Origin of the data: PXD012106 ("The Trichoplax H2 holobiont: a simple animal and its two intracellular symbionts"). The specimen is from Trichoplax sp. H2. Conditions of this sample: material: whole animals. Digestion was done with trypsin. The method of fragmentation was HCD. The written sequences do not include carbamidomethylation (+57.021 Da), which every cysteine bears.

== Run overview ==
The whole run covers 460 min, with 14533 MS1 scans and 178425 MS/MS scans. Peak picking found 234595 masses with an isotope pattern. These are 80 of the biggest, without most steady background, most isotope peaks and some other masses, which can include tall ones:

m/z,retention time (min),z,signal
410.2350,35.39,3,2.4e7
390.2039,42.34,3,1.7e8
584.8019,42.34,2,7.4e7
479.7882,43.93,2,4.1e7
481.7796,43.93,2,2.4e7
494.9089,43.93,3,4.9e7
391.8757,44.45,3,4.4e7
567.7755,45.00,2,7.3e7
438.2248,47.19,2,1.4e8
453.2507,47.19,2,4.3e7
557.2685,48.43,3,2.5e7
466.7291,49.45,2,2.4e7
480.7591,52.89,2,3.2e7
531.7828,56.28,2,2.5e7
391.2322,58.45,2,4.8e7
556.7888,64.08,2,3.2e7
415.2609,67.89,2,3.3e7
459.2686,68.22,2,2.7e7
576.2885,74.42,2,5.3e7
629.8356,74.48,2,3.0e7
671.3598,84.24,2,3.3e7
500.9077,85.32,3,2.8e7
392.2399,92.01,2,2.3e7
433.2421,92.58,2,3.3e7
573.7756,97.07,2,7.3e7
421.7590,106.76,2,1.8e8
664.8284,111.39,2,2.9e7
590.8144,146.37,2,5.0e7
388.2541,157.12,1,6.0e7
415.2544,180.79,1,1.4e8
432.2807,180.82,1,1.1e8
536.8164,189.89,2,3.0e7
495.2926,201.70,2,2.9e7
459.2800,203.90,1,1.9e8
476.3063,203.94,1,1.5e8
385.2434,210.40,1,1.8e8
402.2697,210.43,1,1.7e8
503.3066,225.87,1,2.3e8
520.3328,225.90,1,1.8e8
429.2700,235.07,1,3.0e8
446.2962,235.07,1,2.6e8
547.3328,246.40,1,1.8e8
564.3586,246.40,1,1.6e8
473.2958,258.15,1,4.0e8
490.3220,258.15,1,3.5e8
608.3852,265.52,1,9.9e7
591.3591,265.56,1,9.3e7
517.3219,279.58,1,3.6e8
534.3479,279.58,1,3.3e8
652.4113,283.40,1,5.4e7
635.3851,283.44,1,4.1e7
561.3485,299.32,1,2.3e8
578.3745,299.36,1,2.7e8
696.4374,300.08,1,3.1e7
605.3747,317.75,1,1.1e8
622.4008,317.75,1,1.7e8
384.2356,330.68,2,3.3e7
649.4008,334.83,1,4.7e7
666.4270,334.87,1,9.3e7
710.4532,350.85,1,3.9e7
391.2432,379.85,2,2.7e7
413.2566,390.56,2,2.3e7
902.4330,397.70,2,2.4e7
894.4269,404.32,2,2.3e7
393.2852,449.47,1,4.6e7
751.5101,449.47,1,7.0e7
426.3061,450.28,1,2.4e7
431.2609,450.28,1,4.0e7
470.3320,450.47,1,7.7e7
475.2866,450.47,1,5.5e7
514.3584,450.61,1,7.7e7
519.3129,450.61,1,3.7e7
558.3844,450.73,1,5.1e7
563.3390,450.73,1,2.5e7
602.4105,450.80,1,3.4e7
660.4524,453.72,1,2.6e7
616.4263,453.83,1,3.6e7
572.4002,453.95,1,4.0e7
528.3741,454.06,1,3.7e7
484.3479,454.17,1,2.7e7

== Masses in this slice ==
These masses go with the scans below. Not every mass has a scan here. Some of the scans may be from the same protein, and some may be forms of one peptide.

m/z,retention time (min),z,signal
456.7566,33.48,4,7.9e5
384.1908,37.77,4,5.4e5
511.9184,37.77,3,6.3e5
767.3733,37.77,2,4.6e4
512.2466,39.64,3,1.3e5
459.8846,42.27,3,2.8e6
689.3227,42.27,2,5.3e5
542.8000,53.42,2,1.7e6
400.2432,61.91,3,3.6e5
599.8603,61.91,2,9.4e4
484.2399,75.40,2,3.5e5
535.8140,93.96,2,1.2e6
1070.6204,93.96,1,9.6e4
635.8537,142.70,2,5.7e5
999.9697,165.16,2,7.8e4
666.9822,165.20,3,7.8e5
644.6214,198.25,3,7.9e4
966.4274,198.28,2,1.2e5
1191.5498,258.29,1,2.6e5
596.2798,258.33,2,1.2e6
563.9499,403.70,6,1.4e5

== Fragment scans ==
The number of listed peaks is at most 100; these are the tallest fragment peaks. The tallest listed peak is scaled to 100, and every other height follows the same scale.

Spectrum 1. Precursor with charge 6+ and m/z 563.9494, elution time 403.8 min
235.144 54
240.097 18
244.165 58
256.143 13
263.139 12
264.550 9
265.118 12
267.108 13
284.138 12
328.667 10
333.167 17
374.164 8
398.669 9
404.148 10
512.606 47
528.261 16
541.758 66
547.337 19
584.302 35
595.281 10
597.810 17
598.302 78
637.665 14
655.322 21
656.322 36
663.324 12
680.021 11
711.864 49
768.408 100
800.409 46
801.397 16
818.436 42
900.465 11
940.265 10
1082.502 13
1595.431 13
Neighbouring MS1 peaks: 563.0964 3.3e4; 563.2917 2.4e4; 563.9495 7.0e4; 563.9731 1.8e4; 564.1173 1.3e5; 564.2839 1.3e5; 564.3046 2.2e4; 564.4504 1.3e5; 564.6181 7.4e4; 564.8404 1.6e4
Matched peaks: 768.408 y12++ | 598.302 b10++ | 541.758 b9++ | 244.165 y2 | 235.144 internal-YV-CO | 711.864 y11++ | 512.606 y12+++ | 800.409 y6 | 655.322 y10++ | 597.810 y9++ | 256.143 internal-PW-CO | 1082.502 b9 | 267.108 internal-HE | 263.139 internal-YV | 284.138 internal-PW | 595.281 b5
Candidate: VKDDHPWFGIEQEYVLLDHEKPLCWPK
Confidence: 90%

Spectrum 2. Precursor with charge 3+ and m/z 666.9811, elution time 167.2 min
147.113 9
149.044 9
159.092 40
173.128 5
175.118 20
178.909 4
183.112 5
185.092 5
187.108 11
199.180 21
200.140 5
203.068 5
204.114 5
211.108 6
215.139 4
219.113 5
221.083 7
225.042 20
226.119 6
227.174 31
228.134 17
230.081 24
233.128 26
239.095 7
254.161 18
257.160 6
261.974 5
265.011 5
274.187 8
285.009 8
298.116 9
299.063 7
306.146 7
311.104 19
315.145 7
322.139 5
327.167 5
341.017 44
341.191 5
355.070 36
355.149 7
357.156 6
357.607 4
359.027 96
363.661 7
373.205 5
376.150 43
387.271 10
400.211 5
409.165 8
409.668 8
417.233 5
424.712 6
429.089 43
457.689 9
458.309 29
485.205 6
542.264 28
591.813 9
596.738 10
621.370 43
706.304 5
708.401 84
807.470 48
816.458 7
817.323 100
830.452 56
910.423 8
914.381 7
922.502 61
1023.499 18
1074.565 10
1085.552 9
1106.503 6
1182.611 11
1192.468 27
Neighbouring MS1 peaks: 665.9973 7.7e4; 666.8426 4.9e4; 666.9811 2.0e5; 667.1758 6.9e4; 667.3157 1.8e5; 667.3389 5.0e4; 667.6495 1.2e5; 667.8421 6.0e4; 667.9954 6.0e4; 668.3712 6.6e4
Matched peaks: 817.323 b7 | 708.401 y6 | 922.502 y8 | 807.470 y7 | 376.150 internal-DPY | 621.370 y5 | 458.309 y4 | 542.264 b5 | 1192.468 b10 | 175.118 y1 | 254.161 b2 | 187.108 internal-VS | 1182.611 y10 | 387.271 y3 | 596.738 b10++ | 591.813 y10++ | 1085.552 y9 | 457.689 b8++ | 409.668 b7++ 13C | 274.187 y2 | 409.165 b7++ | 914.381 b8 | 257.160 y2-NH3 | 322.139 internal-SYA | 341.191 b3 | 185.092 internal-PS
Candidate: RPSSNCDPYDVSYAIVR
Confidence: 99%

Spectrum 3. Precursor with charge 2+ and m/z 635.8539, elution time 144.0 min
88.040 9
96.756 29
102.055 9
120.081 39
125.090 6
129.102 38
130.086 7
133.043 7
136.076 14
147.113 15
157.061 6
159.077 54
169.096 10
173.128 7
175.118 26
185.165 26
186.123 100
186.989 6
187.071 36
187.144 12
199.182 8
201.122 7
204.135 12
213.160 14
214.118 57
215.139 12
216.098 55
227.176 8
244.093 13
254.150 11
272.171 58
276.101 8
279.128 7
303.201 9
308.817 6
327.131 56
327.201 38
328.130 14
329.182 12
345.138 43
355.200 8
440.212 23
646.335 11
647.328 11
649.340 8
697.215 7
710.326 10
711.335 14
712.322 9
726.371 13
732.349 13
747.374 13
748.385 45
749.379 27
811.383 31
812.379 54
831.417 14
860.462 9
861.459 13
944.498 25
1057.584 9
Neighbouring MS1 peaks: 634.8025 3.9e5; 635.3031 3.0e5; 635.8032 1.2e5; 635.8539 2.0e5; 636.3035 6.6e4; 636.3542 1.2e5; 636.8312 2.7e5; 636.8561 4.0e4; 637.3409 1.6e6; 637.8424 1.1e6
Matched peaks: 186.123 a2 | 214.118 b2 | 327.201 b3 | 129.102 y1-H2O | 944.498 y8 | 147.113 y1 | 831.417 y7 | 732.349 y6 | 102.055 immonium E | 1057.584 y9 | 130.086 y1-NH3
Candidate: NVLLVEENNVK
Confidence: 99%

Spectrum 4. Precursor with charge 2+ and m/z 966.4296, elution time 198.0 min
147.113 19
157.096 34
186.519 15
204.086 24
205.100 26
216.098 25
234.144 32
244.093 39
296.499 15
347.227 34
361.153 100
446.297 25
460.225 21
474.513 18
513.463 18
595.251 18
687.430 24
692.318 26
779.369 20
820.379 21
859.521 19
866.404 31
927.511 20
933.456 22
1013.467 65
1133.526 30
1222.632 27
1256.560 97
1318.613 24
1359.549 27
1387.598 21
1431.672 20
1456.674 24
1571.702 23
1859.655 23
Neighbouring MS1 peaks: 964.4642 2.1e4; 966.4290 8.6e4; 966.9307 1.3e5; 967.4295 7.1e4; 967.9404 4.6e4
Matched peaks: 361.153 b3 | 1256.560 y11 | 1013.467 y9 | 866.404 y8 | 205.100 a2 | 1456.674 y13 | 1571.702 y14 | 779.369 y7 | 147.113 y1
Candidate: TMQDSINEFSSSEDTLK
Confidence: 90%

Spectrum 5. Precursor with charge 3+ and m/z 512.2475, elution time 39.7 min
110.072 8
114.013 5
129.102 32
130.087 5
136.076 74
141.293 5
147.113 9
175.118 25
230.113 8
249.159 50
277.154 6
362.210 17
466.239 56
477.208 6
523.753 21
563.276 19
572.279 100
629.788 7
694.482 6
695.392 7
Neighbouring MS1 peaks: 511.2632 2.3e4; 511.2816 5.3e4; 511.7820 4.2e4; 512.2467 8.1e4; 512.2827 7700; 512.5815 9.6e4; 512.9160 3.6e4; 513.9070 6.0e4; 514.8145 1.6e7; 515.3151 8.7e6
Matched peaks: 572.279 y10++ | 136.076 immonium Y | 466.239 y8++ | 249.159 a2 | 175.118 y1 | 523.753 y9++ | 563.276 y10-H2O++ | 629.788 y11++ | 277.154 b2
Candidate: LYDPN[+0.9840]GGKDNERR
Confidence: 90%

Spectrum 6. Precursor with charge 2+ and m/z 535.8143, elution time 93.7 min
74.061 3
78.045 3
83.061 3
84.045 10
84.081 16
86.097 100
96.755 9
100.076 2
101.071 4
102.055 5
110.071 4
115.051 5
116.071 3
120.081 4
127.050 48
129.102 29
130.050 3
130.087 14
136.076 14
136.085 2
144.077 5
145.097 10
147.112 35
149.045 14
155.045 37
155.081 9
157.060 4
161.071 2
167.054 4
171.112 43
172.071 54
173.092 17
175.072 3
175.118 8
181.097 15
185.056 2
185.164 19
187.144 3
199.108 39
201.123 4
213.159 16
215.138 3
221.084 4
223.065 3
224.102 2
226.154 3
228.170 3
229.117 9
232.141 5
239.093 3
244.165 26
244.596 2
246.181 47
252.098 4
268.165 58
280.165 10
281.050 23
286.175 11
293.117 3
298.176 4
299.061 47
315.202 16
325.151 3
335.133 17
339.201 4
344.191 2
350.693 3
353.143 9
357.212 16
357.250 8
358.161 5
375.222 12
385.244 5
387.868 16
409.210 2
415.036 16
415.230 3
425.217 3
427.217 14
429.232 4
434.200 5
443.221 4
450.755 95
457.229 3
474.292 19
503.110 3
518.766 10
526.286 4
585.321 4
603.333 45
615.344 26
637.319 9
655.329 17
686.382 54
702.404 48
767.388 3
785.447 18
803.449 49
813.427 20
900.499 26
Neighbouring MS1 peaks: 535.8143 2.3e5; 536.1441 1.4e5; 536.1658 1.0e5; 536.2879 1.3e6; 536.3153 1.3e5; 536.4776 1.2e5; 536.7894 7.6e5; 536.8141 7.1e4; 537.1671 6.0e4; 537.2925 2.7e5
Matched peaks: 86.097 immonium L/I | 268.165 b3-H2O | 686.382 y8 | 147.112 y1 | 129.102 y1-H2O | 244.165 y2 | 615.344 y7 | 785.447 y9 | 173.092 b2 | 84.081 immonium K-NH3 | 315.202 y3 | 130.087 y1-NH3 | 286.175 b3 | 145.097 a2 | 155.081 b2-H2O | 357.250 a4 | 385.244 b4 | 298.176 y3-NH3 | 74.061 immonium T | 226.154 y2-H2O
Candidate: ATLVAGSGVAPK
Confidence: 99%
Another precursor seems to contribute: GNPTVEVEVK, charge 2, m/z 536.29; its peaks: 172.071 b2 | 246.181 y2 | 375.222 y3 | 474.292 y4 | 603.333 y5 | 702.404 y6 | 803.449 y7 | 900.499 y8

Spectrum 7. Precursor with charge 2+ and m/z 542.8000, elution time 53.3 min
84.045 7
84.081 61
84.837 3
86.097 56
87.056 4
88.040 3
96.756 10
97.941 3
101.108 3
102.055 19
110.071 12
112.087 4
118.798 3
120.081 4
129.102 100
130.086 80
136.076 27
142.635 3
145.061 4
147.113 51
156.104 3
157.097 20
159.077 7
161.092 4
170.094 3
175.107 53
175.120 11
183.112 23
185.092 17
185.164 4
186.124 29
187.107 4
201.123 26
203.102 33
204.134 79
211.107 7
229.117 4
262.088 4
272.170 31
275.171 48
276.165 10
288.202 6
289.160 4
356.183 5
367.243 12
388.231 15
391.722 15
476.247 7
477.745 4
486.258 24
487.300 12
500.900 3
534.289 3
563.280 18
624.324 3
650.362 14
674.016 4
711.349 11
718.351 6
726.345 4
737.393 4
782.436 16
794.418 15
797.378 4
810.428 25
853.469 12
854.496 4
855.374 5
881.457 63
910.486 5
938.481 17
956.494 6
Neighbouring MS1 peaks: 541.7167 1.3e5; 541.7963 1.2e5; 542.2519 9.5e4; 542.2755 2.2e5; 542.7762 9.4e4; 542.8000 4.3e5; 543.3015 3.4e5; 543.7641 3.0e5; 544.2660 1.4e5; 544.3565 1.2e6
Matched peaks: 129.102 y1-H2O | 130.086 y1-NH3 | 204.134 y2 | 881.457 b8 | 84.081 immonium K-NH3 | 86.097 immonium L/I | 147.113 y1 | 275.171 y3 | 186.124 y2-H2O | 810.428 b7 | 486.258 y9++ | 938.481 b9 | 782.436 a7 | 853.469 a8 | 367.243 b3 | 711.349 b6 | 718.351 y7 | 356.183 b6++ | 910.486 a9 | 477.745 y9-NH3++ | 187.107 y2-NH3 | 112.087 immonium R-NH3 | 534.289 precursor-NH3++ | 101.108 immonium K | 624.324 b5
Candidate: IPRPCSVAGK
Confidence: 99%
Another precursor seems to contribute: TTSGSYVVNR, charge 2, m/z 542.28; its peaks: 175.120 y1 | 203.102 b2 | 289.160 y2 | 388.231 y3 | 487.300 y4 | 650.362 y5 | 737.393 y6 | 794.418 y7

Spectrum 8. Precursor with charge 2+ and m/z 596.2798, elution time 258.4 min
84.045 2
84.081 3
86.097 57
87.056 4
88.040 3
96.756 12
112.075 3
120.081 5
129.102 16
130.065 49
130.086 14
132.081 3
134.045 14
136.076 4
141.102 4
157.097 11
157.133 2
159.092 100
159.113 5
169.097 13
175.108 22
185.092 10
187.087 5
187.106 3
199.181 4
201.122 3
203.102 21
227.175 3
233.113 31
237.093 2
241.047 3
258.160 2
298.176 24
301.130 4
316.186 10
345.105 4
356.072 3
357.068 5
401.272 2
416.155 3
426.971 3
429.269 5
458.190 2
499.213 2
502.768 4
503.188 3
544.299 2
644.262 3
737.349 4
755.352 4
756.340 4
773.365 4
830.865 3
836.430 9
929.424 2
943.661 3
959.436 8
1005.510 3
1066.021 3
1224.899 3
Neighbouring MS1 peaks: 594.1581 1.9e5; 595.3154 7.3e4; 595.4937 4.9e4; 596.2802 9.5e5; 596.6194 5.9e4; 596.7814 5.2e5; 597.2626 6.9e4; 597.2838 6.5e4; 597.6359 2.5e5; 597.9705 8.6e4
Matched peaks: 159.092 immonium W | 86.097 immonium L/I | 233.113 y2 | 298.176 b3-H2O | 175.108 a2 | 203.102 b2 | 134.045 y1 | 316.186 b3 | 185.092 b2-H2O | 959.436 b8 | 429.269 b4 | 773.365 b7 | 756.340 b7-NH3 | 301.130 internal-NW | 199.181 internal-II-CO | 755.352 b7-H2O | 345.105 internal-DDN | 87.056 immonium N | 416.155 internal-DNW | 88.040 immonium D | 227.175 internal-II | 544.299 b5 | 458.190 internal-IDDN | 401.272 a4
Candidate: TTIIDDNWVD
Confidence: 99%

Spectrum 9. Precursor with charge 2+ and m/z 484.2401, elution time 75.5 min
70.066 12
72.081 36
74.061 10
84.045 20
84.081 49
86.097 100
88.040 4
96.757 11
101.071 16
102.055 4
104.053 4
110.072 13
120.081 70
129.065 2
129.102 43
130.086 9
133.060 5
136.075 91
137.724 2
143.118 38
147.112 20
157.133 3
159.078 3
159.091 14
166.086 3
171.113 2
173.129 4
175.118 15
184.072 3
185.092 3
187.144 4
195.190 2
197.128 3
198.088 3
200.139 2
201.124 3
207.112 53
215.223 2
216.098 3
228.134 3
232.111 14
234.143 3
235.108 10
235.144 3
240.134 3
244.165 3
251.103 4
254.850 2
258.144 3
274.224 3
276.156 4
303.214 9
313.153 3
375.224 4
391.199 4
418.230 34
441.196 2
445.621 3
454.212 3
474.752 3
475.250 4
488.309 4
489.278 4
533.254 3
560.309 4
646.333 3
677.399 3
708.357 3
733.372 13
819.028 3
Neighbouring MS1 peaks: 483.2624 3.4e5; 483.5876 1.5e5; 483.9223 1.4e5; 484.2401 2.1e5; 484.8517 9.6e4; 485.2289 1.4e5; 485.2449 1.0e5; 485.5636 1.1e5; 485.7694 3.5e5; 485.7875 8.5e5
Matched peaks: 86.097 immonium L/I | 136.075 immonium Y | 207.112 a2 | 84.081 immonium K-NH3 | 129.102 y1-H2O | 418.230 y4 | 147.112 y1 | 733.372 y7 | 70.066 immonium P | 235.108 b2 | 130.086 y1-NH3 | 251.103 internal-YS | 173.129 internal-SL-CO | 88.040 immonium D | 234.143 y2 | 201.124 internal-SL | 533.254 y5 | 646.333 y6 | 185.092 internal-PS
Candidate: AYSLDPSSK
Confidence: 99%

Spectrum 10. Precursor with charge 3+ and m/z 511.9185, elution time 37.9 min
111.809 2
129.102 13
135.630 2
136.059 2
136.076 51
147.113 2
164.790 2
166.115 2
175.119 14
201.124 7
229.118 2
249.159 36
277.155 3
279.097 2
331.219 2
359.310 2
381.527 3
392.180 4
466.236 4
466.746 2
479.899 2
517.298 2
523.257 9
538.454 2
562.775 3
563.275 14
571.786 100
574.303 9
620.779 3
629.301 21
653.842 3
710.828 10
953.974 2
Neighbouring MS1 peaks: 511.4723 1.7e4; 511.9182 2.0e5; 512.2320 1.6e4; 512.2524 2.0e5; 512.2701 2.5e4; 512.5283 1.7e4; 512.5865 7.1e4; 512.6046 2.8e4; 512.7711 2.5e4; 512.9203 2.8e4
Compared with scan 5, the neutral mass is about 0.99 Da lighter. The peaks in common include that scan's b2, y1 and y8++. Moved by the same mass, divided by the ion's charge: that scan's y9++ to 523.257, y10++ to 571.786, y11++ to 629.301.
Matched peaks: 571.786 y10++ | 136.076 immonium Y | 249.159 a2 | 629.301 y11++ | 175.119 y1 | 563.275 y10-NH3++ | 710.828 y12++ | 574.303 y4 | 523.257 y9++ | 466.236 y8++ | 392.180 b3 | 381.527 y10+++ | 277.155 b2 | 620.779 y11-NH3++ | 562.775 y10-H2O++ | 331.219 y2 | 279.097 internal-YD | 166.115 y2++
Candidate: LYDPNGGKDNERR
Confidence: 99%

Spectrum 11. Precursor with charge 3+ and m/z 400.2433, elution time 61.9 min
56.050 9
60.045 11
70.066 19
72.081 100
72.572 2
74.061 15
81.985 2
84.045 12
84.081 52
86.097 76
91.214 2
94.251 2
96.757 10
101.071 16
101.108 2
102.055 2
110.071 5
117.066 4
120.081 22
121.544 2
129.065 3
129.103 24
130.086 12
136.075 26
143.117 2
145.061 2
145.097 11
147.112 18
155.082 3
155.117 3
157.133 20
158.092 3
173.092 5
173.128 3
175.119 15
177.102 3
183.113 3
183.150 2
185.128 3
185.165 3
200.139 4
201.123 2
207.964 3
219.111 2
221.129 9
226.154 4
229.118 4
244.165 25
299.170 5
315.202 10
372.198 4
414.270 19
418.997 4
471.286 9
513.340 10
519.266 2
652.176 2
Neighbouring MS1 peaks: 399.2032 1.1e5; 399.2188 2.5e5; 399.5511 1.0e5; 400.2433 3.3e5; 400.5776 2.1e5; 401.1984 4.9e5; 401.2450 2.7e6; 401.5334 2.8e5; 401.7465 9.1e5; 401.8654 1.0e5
Compared with scan 6, this peptide measures about 128.09 Da heavier. Shared peaks include scan 6's y1, y2 and y3. Shifted by that mass: that scan's b3 to 414.270 (b4 here), b4 to 513.340 (b5 here).
Matched peaks: 72.081 immonium V | 86.097 immonium L/I | 84.081 immonium K-NH3 | 244.165 y2 | 129.103 y1-H2O | 70.066 immonium P | 414.270 b4 | 147.112 y1 | 101.071 internal-AG-CO | 74.061 y1++ | 130.086 y1-NH3 | 60.045 immonium S | 145.097 internal-AT-CO | 513.340 b5 | 315.202 y3 | 471.286 y5 | 173.092 internal-AT | 299.170 y7-H2O++ | 226.154 y2-H2O | 200.139 b2 | 117.066 internal-GS-CO | 155.082 internal-AT-H2O | 183.113 b2-NH3 | 129.065 internal-AG | 101.108 a1 | 145.061 internal-GS
Candidate: KATLVAGSGVAPK
Confidence: 99%

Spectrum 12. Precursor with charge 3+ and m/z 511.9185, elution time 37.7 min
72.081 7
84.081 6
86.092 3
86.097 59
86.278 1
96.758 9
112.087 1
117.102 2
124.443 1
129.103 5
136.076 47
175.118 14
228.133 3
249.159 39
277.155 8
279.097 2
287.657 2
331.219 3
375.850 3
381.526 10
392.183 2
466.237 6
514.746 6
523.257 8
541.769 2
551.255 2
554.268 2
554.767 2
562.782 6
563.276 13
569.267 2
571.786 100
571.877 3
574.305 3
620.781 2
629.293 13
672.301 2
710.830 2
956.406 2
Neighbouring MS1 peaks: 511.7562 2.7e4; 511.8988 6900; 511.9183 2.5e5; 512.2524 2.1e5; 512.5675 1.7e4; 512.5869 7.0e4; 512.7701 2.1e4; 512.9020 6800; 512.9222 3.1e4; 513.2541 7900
Same precursor as scan 10 and at about the same time. The peaks in common include scan 10's y2, y4, y8++, y9++, y10++, y10+++, y11++ and y12++.
Matched peaks: 571.786 y10++ | 86.097 immonium L/I | 136.076 immonium Y | 249.159 a2 | 175.118 y1 | 563.276 y10-NH3++ | 629.293 y11++ | 381.526 y10+++ | 277.155 b2 | 523.257 y9++ | 562.782 y10-H2O++ | 514.746 y9-NH3++ | 466.237 y8++ | 84.081 immonium K-NH3 | 574.305 y4 | 331.219 y2 | 710.830 y12++ | 279.097 internal-YD | 392.183 b3 | 672.301 y5-NH3 | 287.657 y4++ | 569.267 internal-PNGGKD | 620.781 y11-NH3++ | 112.087 immonium R-NH3
Candidate: LYDPNGGKDNERR
Confidence: 99%

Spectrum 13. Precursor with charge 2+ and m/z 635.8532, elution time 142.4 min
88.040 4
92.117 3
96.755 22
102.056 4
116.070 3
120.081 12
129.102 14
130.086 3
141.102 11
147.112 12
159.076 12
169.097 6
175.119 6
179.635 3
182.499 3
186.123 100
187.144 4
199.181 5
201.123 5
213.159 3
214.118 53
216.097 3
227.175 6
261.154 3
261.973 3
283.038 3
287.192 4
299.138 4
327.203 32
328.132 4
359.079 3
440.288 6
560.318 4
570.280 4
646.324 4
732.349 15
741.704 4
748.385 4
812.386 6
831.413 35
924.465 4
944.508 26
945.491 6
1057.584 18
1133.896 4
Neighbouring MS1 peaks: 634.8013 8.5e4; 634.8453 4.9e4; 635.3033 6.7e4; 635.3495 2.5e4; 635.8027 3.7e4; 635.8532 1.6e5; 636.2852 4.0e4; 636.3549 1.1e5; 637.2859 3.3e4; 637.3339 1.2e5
The same precursor as scan 3, but 2 min earlier. The peaks in common include that scan's b2, b3, y1, y6, y7, y8 and y9.
Matched peaks: 186.123 a2 | 214.118 b2 | 831.413 y7 | 327.203 b3 | 944.508 y8 | 1057.584 y9 | 732.349 y6 | 129.102 y1-H2O | 147.112 y1 | 440.288 b4 | 227.175 internal-LL | 199.181 internal-LL-CO | 102.056 immonium E | 130.086 y1-NH3 | 213.159 internal-VL
Candidate: NVLLVEENNVK
Confidence: 99%

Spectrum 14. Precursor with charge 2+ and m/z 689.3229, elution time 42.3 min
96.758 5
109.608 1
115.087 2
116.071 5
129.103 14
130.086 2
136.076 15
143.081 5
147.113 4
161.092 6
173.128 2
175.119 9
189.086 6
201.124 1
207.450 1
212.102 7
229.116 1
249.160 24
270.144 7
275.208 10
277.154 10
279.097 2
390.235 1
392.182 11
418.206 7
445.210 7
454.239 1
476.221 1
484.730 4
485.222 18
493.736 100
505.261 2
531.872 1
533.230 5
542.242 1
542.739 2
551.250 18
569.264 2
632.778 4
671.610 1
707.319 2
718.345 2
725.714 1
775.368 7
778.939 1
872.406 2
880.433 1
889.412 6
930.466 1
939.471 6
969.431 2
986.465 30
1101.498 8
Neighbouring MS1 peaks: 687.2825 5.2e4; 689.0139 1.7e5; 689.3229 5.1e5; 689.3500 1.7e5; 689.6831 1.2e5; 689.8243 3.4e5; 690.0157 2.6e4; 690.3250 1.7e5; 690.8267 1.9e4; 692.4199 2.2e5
Compared with scan 10, this peptide measures about 156.10 Da lighter. The peaks in common include scan 10's b2, b3 and y1. Moved by the same mass, divided by the ion's charge: scan 10's y4 to 418.206 (y3 here), y9++ to 445.210 (y8++ here), y10++ to 493.736 (y9++ here), y11++ to 551.250 (y10++ here), y12++ to 632.778 (y11++ here).
Matched peaks: 493.736 y9++ | 986.465 y9 | 249.160 a2 | 551.250 y10++ | 485.222 y9-NH3++ | 136.076 immonium Y | 392.182 b3 | 277.154 b2 | 175.119 y1 | 1101.498 y10 | 445.210 y8++ | 212.102 internal-PN | 418.206 y3 | 775.368 y7 | 889.412 y8 | 533.230 y4 | 484.730 y9-H2O++ | 632.778 y11++ | 542.739 y10-NH3++ | 279.097 internal-YD | 718.345 y6 | 969.431 y9-NH3 | 569.264 internal-PNGGKD | 454.239 internal-PNGGK | 542.242 y10-H2O++
Candidate: LYDPNGGKDNER
Confidence: 99%

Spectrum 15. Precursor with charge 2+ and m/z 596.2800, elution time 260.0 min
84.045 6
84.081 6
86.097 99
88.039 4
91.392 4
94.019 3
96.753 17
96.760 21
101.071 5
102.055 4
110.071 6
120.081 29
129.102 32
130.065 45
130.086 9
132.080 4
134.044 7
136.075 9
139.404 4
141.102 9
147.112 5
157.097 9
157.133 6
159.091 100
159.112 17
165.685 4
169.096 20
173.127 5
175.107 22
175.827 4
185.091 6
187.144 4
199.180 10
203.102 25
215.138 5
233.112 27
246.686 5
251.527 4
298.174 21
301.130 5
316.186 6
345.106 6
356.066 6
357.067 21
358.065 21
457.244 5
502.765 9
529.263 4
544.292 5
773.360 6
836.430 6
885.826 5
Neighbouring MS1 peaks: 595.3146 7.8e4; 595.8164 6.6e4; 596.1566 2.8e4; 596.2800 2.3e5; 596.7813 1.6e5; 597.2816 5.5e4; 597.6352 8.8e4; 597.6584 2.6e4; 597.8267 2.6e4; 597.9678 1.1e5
The same precursor as scan 8, but 2 min later. The peaks in common include scan 8's b2, b3, b5, b7, y1 and y2.
Matched peaks: 159.091 immonium W | 86.097 immonium L/I | 233.112 y2 | 203.102 b2 | 175.107 a2 | 298.174 b3-H2O | 134.044 y1 | 316.186 b3 | 185.091 b2-H2O | 345.106 internal-DDN | 773.360 b7 | 301.130 internal-NW | 215.138 internal-TI | 544.292 b5 | 88.039 immonium D | 187.144 internal-TI-CO
Candidate: TTIIDDNWVD
Confidence: 99%

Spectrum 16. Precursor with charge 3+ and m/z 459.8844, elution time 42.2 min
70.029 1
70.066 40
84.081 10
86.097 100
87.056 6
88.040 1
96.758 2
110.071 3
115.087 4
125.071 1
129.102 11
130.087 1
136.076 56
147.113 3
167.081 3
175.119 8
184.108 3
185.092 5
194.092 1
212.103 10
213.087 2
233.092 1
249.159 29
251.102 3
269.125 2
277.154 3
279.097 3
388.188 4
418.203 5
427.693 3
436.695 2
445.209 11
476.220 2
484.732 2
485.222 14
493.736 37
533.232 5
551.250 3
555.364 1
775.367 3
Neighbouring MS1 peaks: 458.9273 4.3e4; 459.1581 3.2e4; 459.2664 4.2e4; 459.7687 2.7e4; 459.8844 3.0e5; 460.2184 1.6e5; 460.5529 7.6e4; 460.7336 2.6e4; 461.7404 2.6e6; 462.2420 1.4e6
Same neutral mass as scan 14, in a different charge state and at about the same time. Recurring here: scan 14's b2, y1, y3, y4, y7, y8++, y9++ and y10++.
Matched peaks: 86.097 immonium L/I | 136.076 immonium Y | 70.066 immonium P | 493.736 y9++ | 249.159 a2 | 485.222 y9-NH3++ | 445.209 y8++ | 84.081 immonium K-NH3 | 212.103 internal-PN | 175.119 y1 | 87.056 immonium N | 418.203 y3 | 533.232 y4 | 185.092 internal-DP-CO | 388.188 y7++ | 775.367 y7 | 184.108 internal-PN-CO | 279.097 internal-YD | 251.102 internal-YD-CO | 551.250 y10++ | 277.154 b2 | 484.732 y9-H2O++ | 436.695 y8-NH3++ | 213.087 internal-DP | 269.125 internal-PNG | 88.040 immonium D
Candidate: LYDPNGGKDNER
Confidence: 99%

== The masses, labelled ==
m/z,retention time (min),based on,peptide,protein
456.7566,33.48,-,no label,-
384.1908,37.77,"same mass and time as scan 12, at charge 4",LYDPNGGKDNERR,Glutamine synthetase (B3RP27)
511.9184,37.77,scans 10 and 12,LYDPNGGKDNERR,Glutamine synthetase (B3RP27)
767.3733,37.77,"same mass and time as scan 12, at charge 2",LYDPNGGKDNERR,Glutamine synthetase (B3RP27)
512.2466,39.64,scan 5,LYDPN[+0.9840]GGKDNERR,Glutamine synthetase (B3RP27)
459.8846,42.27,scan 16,LYDPNGGKDNER,Glutamine synthetase (B3RP27)
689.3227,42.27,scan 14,LYDPNGGKDNER,Glutamine synthetase (B3RP27)
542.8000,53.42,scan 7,IPRPCSVAGK,Glutamine synthetase (B3RP27)
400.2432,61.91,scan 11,KATLVAGSGVAPK,peptidylprolyl isomerase (B3RSG2)
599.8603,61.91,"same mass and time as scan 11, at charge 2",KATLVAGSGVAPK,peptidylprolyl isomerase (B3RSG2)
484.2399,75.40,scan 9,AYSLDPSSK,peptidylprolyl isomerase (B3RSG2)
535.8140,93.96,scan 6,ATLVAGSGVAPK,peptidylprolyl isomerase (B3RSG2)
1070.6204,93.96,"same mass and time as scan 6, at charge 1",ATLVAGSGVAPK,peptidylprolyl isomerase (B3RSG2)
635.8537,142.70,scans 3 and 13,NVLLVEENNVK,peptidylprolyl isomerase (B3RSG2)
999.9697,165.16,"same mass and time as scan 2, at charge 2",RPSSNCDPYDVSYAIVR,Glutamine synthetase (B3RP27)
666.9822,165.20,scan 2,RPSSNCDPYDVSYAIVR,Glutamine synthetase (B3RP27)
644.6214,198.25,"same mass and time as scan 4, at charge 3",TMQDSINEFSSSEDTLK,peptidylprolyl isomerase (B3RSG2)
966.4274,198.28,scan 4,TMQDSINEFSSSEDTLK,peptidylprolyl isomerase (B3RSG2)
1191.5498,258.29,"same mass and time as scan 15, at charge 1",TTIIDDNWVD,Glutamine synthetase (B3RP27)
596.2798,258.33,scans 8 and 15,TTIIDDNWVD,Glutamine synthetase (B3RP27)
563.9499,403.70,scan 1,VKDDHPWFGIEQEYVLLDHEKPLCWPK,Glutamine synthetase (B3RP27)

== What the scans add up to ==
- Scans 1, 2, 5, 7, 8, 10, 12, 14, 15 and 16: 6 peptides of Glutamine synthetase (TRIADDRAFT_49883, B3RP27, Trichoplax adhaerens). These scans cover residues 107-133, 269-281, 307-316 and 323-349 of its 349 residues.
- Scans 3, 4, 6, 9, 11 and 13: 5 peptides of peptidylprolyl isomerase (TRIADDRAFT_63767, B3RSG2, Trichoplax adhaerens). These scans cover residues 221-237, 284-296, 473-483 and 508-516 of its 589 residues.